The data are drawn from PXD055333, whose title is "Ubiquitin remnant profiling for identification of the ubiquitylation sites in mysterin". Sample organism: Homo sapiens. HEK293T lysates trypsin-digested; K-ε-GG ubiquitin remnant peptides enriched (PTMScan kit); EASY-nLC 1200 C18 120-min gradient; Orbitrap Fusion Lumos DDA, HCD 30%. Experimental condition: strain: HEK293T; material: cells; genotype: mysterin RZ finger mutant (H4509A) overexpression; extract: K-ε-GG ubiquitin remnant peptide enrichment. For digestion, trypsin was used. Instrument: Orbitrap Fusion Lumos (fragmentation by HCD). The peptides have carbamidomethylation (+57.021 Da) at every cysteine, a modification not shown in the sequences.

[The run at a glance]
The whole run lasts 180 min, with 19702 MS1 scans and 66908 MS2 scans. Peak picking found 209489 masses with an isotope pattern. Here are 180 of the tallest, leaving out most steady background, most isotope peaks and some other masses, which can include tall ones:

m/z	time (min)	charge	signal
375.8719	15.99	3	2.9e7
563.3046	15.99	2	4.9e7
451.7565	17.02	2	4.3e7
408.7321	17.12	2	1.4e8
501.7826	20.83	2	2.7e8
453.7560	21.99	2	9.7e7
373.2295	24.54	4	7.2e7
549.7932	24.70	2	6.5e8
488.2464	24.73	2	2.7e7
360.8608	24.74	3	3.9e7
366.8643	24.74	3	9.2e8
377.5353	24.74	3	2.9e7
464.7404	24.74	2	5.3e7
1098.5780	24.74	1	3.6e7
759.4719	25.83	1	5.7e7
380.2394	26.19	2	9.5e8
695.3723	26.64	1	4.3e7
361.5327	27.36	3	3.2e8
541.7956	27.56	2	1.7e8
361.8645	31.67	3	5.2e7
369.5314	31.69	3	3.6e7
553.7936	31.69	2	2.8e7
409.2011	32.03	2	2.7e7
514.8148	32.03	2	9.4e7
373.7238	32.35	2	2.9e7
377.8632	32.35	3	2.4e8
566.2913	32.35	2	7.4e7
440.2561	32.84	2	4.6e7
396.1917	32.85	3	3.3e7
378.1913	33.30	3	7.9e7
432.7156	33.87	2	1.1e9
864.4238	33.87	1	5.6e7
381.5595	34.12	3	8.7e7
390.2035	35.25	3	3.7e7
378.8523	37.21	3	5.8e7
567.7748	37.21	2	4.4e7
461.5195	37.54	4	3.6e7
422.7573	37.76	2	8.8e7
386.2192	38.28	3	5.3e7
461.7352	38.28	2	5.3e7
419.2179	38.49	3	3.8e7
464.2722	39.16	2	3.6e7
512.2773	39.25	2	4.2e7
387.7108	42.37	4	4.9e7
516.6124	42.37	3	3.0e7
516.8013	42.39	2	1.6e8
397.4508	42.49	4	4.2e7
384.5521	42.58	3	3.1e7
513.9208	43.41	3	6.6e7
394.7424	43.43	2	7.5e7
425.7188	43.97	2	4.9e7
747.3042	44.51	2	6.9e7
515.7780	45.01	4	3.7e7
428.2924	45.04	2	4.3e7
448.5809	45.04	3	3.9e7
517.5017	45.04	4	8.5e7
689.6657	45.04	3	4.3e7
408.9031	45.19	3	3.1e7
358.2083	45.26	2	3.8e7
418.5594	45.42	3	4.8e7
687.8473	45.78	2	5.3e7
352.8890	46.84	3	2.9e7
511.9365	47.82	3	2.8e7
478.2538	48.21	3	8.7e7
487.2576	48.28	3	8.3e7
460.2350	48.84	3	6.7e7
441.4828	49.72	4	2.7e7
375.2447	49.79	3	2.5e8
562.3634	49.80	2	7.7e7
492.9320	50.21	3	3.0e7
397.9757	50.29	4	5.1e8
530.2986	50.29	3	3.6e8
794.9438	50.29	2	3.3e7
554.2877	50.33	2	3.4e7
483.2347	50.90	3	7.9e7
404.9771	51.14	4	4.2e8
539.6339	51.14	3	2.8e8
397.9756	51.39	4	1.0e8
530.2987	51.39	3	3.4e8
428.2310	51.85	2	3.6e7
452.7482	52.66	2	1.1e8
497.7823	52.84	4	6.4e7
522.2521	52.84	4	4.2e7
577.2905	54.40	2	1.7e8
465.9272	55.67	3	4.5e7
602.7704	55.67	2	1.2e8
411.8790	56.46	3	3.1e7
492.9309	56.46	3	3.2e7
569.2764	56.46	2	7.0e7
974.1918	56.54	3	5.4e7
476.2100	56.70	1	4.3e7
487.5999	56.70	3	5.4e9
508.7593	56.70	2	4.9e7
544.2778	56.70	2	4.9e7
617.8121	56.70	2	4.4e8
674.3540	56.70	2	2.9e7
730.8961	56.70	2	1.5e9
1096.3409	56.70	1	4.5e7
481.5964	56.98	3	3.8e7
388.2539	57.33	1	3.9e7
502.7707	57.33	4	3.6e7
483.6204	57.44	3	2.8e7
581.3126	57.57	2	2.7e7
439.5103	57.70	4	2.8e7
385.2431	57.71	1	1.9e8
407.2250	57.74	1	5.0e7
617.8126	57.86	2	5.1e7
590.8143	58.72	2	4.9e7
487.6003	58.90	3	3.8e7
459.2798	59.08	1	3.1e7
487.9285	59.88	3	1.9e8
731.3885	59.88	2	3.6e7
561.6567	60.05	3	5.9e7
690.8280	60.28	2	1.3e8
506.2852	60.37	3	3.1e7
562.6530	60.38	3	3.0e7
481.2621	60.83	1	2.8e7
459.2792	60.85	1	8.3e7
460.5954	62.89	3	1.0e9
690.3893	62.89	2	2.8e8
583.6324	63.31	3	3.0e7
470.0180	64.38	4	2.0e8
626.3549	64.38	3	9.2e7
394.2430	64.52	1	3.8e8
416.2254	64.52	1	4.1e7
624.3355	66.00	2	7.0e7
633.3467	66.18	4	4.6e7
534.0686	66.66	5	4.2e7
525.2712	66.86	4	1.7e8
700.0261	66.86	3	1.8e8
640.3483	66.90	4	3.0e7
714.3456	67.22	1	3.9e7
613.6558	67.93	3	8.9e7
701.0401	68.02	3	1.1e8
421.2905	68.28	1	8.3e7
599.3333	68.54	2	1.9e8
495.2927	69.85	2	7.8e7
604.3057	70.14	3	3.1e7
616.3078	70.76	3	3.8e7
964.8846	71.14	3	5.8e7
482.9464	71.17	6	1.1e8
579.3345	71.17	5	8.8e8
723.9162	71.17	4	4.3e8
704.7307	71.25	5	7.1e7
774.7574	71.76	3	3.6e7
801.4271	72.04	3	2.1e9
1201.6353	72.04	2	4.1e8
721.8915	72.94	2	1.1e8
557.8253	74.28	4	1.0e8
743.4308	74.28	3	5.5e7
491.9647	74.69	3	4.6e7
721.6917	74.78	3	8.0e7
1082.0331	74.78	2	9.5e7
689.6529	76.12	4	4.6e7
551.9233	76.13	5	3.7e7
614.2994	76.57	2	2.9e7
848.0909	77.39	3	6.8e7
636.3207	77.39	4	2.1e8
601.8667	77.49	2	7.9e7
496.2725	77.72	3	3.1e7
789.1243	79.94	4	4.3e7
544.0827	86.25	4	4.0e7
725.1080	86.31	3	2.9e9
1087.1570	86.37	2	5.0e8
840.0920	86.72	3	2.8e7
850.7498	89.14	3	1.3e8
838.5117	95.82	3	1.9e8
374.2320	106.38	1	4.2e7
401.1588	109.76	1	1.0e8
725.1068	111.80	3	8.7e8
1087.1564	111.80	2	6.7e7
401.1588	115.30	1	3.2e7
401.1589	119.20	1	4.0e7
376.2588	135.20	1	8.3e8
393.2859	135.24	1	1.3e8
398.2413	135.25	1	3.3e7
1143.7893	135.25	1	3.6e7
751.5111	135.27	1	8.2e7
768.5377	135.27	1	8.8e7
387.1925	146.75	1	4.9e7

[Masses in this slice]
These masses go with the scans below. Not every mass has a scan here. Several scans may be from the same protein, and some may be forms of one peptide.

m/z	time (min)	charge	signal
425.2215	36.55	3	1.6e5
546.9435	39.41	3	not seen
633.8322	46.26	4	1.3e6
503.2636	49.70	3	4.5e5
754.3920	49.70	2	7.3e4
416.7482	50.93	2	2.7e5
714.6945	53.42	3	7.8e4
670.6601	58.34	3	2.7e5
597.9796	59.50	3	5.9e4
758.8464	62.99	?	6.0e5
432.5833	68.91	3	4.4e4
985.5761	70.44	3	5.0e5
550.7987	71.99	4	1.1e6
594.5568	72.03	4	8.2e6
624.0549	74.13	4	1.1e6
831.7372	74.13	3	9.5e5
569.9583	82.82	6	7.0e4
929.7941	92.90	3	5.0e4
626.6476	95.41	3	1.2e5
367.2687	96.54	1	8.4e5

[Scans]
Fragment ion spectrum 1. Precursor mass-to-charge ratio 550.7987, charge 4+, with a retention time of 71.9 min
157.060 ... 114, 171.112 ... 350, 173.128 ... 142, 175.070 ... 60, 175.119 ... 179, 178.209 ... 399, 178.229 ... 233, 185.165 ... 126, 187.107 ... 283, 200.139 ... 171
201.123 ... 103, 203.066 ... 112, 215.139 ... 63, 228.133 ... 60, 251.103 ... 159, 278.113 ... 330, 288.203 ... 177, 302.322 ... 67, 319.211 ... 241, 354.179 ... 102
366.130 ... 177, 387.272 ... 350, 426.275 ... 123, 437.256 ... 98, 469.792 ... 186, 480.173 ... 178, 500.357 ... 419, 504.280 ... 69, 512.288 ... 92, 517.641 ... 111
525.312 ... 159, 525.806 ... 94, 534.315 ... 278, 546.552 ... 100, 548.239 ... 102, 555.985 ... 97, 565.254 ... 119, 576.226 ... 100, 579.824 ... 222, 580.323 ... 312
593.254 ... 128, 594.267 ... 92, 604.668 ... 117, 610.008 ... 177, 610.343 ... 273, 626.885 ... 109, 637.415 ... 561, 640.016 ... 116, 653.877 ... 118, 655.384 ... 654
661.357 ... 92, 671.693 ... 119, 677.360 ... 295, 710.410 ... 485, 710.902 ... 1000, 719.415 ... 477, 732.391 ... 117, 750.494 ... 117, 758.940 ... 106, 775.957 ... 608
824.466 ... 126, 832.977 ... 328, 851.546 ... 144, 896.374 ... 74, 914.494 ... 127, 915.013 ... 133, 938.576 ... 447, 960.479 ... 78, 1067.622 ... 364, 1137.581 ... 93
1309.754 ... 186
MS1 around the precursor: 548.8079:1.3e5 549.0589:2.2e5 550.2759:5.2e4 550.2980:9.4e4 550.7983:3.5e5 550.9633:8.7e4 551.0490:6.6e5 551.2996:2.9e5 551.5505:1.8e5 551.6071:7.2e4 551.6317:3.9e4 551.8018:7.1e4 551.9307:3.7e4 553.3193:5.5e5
Ion assignments: none made
Sequences that fit: unidentified

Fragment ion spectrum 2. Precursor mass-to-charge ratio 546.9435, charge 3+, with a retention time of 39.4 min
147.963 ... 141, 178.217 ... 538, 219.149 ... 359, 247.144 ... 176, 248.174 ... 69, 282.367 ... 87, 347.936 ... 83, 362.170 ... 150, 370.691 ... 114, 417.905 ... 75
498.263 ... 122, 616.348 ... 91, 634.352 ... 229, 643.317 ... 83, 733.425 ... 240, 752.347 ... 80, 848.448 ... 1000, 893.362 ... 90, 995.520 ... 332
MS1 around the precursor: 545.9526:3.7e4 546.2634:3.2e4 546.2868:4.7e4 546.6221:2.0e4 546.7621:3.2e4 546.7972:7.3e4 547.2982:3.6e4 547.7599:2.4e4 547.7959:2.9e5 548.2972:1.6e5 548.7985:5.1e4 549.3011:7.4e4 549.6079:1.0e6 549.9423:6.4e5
Ion assignments: none made
Sequences that fit: unidentified

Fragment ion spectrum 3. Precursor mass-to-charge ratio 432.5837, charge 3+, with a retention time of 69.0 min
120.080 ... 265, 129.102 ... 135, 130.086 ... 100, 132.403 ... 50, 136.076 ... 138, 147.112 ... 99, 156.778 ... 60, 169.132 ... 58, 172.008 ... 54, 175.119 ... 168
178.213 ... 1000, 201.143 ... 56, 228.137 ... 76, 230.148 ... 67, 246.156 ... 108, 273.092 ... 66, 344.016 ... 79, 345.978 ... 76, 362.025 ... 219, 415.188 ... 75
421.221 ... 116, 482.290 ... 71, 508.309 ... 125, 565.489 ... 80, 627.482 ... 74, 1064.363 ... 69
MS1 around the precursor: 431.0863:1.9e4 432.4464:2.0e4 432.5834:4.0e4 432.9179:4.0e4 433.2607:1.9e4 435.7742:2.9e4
Ion assignments: none made
Sequences that fit: unknown

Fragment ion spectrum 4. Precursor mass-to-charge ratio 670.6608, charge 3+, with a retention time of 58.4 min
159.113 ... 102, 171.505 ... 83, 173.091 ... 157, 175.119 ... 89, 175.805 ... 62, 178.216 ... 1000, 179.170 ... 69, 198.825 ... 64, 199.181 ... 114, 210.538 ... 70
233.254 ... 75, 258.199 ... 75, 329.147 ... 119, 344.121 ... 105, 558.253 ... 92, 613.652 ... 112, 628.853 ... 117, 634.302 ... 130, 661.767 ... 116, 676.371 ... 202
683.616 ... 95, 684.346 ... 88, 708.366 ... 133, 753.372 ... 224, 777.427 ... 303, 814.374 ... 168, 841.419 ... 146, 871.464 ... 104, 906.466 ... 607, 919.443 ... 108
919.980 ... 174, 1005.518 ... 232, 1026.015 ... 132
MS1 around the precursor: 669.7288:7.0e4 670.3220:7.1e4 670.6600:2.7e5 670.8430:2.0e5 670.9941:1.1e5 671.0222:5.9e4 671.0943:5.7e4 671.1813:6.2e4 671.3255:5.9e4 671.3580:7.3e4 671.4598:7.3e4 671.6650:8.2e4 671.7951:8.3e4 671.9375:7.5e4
Ion assignments:
175.119  y1 +R
676.371  y5
777.427  y6 +T
906.466  y7 +E
1005.518  y8 +V
841.419  y13++
329.147  b3 +AEQ
173.091  a2
Sequences that fit:
1. AEQWNVNYVETSAK(+114.04)TR - 90%
Protein: Ras-related protein Ral-A (RALA, P11233)

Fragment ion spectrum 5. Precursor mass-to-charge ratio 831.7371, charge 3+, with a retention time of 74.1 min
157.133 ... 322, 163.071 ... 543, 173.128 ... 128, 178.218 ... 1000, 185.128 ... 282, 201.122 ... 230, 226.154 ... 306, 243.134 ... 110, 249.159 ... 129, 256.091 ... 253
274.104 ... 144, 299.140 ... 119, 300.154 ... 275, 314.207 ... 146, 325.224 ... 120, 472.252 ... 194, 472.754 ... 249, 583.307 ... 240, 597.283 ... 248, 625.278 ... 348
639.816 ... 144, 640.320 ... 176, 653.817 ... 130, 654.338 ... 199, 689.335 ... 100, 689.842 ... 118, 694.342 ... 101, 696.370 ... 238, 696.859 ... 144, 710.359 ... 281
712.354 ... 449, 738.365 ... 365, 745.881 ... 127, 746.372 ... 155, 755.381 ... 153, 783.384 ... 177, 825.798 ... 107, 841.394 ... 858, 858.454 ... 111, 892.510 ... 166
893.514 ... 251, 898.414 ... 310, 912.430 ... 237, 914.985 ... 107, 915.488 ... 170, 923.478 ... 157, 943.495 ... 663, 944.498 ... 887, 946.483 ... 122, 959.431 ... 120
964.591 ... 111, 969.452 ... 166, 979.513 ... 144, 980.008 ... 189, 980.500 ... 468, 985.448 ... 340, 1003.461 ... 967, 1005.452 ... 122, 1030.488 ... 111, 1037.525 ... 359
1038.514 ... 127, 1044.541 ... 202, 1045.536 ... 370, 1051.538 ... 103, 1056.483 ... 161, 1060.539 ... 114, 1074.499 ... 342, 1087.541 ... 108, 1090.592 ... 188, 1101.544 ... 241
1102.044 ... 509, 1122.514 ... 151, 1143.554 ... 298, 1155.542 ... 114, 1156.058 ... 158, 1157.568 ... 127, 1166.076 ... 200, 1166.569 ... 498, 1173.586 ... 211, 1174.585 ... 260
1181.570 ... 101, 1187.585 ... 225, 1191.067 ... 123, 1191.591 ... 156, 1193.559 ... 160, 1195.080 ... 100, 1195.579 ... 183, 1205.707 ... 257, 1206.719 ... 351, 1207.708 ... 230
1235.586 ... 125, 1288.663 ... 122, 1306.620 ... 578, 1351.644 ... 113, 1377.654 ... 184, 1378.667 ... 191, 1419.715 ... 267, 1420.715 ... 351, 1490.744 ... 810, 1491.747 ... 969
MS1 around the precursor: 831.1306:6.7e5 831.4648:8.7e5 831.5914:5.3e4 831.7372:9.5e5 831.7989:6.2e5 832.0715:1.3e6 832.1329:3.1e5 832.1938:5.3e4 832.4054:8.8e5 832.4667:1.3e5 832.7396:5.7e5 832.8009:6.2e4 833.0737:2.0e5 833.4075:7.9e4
Ion assignments:
163.071  y2 +GS
1003.461  y9
1074.499  y10 +A
1187.585  y11 +L
185.128  b2 +IA
300.154  b3 +D
625.278  b6 +MGH
738.365  b7 +L
980.500  b8 +K(+114.04)
1143.554  b9 +Y
1306.620  b10 +Y
653.817  b10++
1419.715  b11 +L
710.359  b11++
1490.744  b12 +A
745.881  b12++
858.454  b14++ +PK
914.985  b15++ +I
979.513  b16++ +E
1101.544  b18++ +DE
1166.076  b19++ +E
274.104  y3-H2O
985.448  y9-H2O
1056.483  y10-H2O
1181.570  y20-H2O++
1157.568  b19-NH3++
157.133  a2
597.283  a6
583.307  PKIED internal
712.354  PKIEDE internal
915.488  b15++ isotope
980.008  b16++ isotope
1102.044  b18++ isotope
1166.569  b19++ isotope
1420.715  b11 isotope
1491.747  b12 isotope
Sequences that fit:
1. IADMGHLK(+114.04)YYLAPKIEDEEGS - 99%
Protein: Proliferating cell nuclear antigen (PCNA, P12004)

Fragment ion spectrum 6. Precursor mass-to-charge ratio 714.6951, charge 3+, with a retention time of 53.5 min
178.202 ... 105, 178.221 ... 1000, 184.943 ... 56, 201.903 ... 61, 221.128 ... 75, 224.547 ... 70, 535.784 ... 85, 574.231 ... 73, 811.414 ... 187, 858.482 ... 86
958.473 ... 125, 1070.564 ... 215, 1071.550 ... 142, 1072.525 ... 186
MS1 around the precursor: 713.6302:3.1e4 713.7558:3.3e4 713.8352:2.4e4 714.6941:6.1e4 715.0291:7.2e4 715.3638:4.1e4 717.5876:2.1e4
Ion assignments:
858.482  y7
1070.564  y9 +PD
535.784  y9++
811.414  b8
958.473  b9 +F
1072.525  b10 +N
1071.550  prec++
Sequences that fit:
1. GTVRPANDFNPDADAK(+114.04)ALR - 60%
Protein: Annexin A6 (ANXA6, P08133), if the peptide is right

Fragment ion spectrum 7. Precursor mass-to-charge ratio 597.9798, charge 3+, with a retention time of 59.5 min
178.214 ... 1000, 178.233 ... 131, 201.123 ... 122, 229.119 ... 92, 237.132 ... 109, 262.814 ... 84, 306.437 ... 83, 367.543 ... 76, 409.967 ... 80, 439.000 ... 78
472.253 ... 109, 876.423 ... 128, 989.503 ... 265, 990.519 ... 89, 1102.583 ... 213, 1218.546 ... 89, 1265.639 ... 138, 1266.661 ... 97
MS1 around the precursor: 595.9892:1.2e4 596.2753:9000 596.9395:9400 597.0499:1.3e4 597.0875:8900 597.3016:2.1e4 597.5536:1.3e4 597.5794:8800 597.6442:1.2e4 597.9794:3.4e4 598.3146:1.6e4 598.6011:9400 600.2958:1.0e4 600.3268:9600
Ion assignments:
876.423  y7
989.503  y8 +L
1102.583  y9 +I
1265.639  y10 +Y
229.119  b2 +VE
201.123  a2
Sequences that fit:
1. VEAQVYILSK(+114.04)EEGGR - 90%
Protein: Elongation factor Tu, mitochondrial (TUFM, P49411)

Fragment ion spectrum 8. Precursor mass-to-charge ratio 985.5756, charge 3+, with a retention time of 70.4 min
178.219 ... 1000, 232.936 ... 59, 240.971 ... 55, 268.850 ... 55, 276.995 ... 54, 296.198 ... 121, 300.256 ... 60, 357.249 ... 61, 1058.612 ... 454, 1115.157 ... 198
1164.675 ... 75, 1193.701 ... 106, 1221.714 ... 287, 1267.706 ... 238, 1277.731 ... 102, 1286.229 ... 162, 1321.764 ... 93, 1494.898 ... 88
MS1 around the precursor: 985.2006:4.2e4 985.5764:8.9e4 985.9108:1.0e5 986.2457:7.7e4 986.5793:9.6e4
Ion assignments:
1267.706  y10
1058.612  y18++
1115.157  y19++ +L
1164.675  y20++ +V
1221.714  y22++ +GG
296.198  b3-H2O
Sequences that fit:
1. VTIAQGGVLPNIQAVLLPKKTESHK(+114.04)AK - 20%
2. VTIAQGGVLPNIQAVLLPKK(+114.04)TESHKAK - 20%
3. VTIAQGGVLPNIQAVLLPK(+114.04)KTESHKAK - 15%
Protein: Histone H2A type 2-C (H2AC20, Q16777), if the peptide is right

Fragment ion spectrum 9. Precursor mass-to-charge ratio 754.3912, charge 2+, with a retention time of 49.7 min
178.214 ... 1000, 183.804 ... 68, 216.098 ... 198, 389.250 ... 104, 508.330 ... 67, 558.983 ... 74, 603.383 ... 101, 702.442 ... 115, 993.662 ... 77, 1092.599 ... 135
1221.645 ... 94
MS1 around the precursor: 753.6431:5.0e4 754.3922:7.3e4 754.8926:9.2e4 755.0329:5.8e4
Ion assignments:
389.250  y2 +K(+114.04)K
603.383  y4 +TI
702.442  y5 +V
1092.599  y8 +NEF
1221.645  y9 +E
216.098  b2 +TN
Sequences that fit:
1. TNAENEFVTIK(+114.04)K - 95%
Protein: Keratin, type II cytoskeletal 1 (KRT1, P04264) (or a close relative), a common contaminant

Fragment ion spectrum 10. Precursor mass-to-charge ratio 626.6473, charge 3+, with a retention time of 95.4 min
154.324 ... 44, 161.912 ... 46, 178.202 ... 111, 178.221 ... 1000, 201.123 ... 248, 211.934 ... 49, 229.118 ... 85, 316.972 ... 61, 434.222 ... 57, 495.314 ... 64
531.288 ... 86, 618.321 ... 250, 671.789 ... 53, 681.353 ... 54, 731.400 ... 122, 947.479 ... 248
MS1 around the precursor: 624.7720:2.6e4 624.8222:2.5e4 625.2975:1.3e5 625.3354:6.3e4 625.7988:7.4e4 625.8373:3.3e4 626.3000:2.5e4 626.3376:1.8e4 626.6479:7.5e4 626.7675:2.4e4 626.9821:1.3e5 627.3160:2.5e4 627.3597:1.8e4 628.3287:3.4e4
Ion assignments:
531.288  y5
618.321  y6 +S
731.400  y7 +I
947.479  y9 +SE
229.118  b2 +DL
201.123  a2
Sequences that fit:
1. DLMTDLK(+114.04)SEISGDLAR - 90%
Protein: Annexin A6 (ANXA6, P08133)

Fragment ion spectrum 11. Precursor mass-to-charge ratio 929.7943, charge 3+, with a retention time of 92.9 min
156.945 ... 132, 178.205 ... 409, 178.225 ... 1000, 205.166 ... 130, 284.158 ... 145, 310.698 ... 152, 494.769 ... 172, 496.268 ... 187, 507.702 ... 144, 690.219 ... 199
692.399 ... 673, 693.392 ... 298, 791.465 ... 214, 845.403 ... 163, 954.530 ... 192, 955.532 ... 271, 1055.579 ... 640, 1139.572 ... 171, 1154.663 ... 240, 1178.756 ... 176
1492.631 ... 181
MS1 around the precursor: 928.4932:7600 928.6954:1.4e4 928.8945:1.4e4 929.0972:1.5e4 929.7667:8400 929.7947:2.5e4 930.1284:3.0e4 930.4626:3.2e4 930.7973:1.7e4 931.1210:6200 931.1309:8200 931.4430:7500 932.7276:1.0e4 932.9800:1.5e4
Ion assignments:
692.399  y6
791.465  y7 +V
954.530  y8 +Y
1055.579  y9 +T
690.219  b6
Sequences that fit:
1. NEDEDSPNK(+114.04)LYTLVTYVPVTTFK - 90%
Protein: Large ribosomal subunit protein eL31 (RPL31, P62899)

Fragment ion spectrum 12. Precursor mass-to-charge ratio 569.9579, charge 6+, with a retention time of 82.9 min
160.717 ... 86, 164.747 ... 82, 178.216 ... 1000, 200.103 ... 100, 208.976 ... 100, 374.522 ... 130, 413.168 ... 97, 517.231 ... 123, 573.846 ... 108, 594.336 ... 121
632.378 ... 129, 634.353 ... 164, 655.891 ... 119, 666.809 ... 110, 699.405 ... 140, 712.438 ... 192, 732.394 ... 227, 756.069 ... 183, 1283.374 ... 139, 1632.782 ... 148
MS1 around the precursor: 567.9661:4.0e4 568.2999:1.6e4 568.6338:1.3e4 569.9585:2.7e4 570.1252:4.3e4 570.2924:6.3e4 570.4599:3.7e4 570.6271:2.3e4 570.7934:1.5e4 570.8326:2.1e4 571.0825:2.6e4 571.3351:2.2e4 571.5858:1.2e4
Ion assignments:
732.394  y6
594.336  y10++
756.069  y18+++
200.103  b2 +AQ
517.231  b10-NH3++
Sequences that fit:
1. AQGHGAK(+114.04)GDNVYEFHLEFLDLVKPEPVYK - 55%
2. AQGHGAKGDNVYEFHLEFLDLVK(+114.04)PEPVYK - 5%
Protein: Very-long-chain (3R)-3-hydroxyacyl-CoA dehydratase 3 (HACD3, Q9P035), if the peptide is right

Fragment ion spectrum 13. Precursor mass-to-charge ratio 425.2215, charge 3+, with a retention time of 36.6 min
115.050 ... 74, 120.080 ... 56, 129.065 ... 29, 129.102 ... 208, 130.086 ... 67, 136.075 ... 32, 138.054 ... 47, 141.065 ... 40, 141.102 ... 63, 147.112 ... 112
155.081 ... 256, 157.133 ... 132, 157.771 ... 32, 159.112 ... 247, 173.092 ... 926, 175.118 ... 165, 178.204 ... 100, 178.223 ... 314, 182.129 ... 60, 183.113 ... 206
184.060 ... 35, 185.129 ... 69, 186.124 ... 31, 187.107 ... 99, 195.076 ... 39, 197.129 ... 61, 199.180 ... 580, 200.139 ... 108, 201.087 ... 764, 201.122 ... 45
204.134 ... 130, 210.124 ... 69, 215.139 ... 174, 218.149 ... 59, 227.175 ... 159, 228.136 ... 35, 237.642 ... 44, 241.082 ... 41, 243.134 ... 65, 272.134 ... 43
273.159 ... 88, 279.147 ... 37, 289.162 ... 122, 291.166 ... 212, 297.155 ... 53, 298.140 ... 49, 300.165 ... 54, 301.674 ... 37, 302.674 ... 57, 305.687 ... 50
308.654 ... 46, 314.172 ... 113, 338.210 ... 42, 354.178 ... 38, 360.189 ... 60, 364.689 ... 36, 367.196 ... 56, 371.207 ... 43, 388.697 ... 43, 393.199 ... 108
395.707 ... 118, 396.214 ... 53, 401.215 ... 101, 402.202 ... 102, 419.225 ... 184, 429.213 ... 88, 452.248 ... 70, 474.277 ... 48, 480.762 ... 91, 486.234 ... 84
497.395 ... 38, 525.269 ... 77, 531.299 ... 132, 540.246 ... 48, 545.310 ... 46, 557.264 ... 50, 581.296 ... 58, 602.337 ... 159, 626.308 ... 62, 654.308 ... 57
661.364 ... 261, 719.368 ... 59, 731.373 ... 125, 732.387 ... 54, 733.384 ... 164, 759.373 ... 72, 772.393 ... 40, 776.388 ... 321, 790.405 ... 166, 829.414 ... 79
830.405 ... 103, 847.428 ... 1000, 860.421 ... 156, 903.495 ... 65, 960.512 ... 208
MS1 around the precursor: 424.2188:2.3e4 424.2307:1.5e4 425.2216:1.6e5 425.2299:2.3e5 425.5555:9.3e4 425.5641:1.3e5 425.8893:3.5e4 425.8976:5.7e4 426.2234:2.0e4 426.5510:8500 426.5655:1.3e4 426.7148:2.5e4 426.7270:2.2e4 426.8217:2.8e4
Ion assignments:
175.118  y1 +R
289.162  y2 +N
531.299  y3 +K(+114.04)
602.337  y4 +A
301.674  y4++
731.373  y5 +E
860.421  y6 +E
228.136  b2 +QV
272.134  y2-NH3
210.124  b2-H2O
297.155  b3-H2O
298.140  b3-NH3
525.269  b5-H2O
654.308  b6-H2O
200.139  a2
Sequences that fit:
1. QVSVEEAK(+114.04)NR - 90%
Protein: Ras-related protein Ral-A (RALA, P11233)

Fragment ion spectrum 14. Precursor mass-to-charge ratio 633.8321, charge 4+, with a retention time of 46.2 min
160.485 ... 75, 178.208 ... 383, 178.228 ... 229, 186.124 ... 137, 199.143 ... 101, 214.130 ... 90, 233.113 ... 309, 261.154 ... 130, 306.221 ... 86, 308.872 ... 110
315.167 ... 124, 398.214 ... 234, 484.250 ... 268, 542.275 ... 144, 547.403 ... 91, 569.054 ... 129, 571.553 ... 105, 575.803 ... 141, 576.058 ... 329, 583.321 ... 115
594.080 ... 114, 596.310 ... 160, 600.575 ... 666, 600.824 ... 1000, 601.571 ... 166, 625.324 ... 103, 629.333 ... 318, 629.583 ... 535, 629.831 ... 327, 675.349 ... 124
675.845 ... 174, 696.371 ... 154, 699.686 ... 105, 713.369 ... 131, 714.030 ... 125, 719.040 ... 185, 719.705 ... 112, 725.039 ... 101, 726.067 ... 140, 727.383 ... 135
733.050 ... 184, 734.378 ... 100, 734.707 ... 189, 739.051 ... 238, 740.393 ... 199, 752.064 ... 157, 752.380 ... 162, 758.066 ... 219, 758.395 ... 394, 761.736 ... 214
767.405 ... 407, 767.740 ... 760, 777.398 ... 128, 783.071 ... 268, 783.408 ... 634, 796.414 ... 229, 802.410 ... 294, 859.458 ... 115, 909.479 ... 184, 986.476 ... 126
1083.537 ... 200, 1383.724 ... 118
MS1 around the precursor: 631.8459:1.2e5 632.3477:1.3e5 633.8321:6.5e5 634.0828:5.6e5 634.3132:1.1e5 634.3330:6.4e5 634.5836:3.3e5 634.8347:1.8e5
Ion assignments: none made
Sequences that fit: none found

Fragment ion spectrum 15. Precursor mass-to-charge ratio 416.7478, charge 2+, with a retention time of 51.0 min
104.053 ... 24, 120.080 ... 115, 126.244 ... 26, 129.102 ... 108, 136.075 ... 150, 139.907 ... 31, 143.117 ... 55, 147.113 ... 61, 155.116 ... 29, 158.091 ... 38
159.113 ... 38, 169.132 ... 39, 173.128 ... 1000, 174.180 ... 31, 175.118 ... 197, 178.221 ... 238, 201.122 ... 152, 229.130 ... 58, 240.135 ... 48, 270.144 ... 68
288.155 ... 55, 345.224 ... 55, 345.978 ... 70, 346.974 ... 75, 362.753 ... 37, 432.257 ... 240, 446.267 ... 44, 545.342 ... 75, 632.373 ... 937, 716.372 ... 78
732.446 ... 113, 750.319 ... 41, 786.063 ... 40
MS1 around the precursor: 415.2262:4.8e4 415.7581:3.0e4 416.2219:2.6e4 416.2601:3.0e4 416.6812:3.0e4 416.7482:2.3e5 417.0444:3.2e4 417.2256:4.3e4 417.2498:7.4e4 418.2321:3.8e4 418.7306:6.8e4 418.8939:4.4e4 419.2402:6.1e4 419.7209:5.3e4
Ion assignments:
175.118  y1 +R
345.224  y3 +VA
432.257  y4 +S
545.342  y5 +I
632.373  y6 +S
201.122  b2 +SI
288.155  b3 +S
158.091  y1-NH3
229.130  y2-NH3
270.144  b3-H2O
173.128  a2
Sequences that fit:
1. SISISVAR - 90%
Protein: Keratin, type II cytoskeletal 1 (KRT1, P04264) (or a close relative), a common contaminant

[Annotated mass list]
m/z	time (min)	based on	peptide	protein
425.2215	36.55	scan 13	QVSVEEAK(+114.04)NR	RALA
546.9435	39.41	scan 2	unknown	-
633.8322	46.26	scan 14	unknown	-
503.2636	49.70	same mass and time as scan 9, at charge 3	TNAENEFVTIK(+114.04)K	KRT1 (or a close relative), a contaminant
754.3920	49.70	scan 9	TNAENEFVTIK(+114.04)K	KRT1 (or a close relative), a contaminant
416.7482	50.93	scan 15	SISISVAR	KRT1 (or a close relative), a contaminant
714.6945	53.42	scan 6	GTVRPANDFNPDADAK(+114.04)ALR (uncertain)	ANXA6, if the peptide is right
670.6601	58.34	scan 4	AEQWNVNYVETSAK(+114.04)TR	RALA
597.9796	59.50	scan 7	VEAQVYILSK(+114.04)EEGGR	TUFM
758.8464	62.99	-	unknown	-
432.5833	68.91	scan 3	unknown	-
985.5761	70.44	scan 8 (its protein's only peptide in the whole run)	VTIAQGGVLPNIQAVLLPKKTESHK(+114.04)AK (only a guess)	H2AC20, if the peptide is right (rests on one peptide)
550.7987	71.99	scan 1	unknown	-
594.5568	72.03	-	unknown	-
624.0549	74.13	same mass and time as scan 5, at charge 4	IADMGHLK(+114.04)YYLAPKIEDEEGS	PCNA
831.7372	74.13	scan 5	IADMGHLK(+114.04)YYLAPKIEDEEGS	PCNA
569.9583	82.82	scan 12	AQGHGAK(+114.04)GDNVYEFHLEFLDLVKPEPVYK (uncertain)	HACD3, if the peptide is right
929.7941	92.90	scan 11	NEDEDSPNK(+114.04)LYTLVTYVPVTTFK	RPL31
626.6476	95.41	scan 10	DLMTDLK(+114.04)SEISGDLAR	ANXA6
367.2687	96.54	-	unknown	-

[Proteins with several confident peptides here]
- Scans 4 and 13: 2 peptides of Ras-related protein Ral-A (RALA, P11233). These scans cover residues 136-161 of its 206 residues.
- Scans 9 and 15: 2 peptides of Keratin, type II cytoskeletal 1 (KRT1, P04264), a common contaminant. These scans cover residues 75-82 and 278-289 of its 644 residues.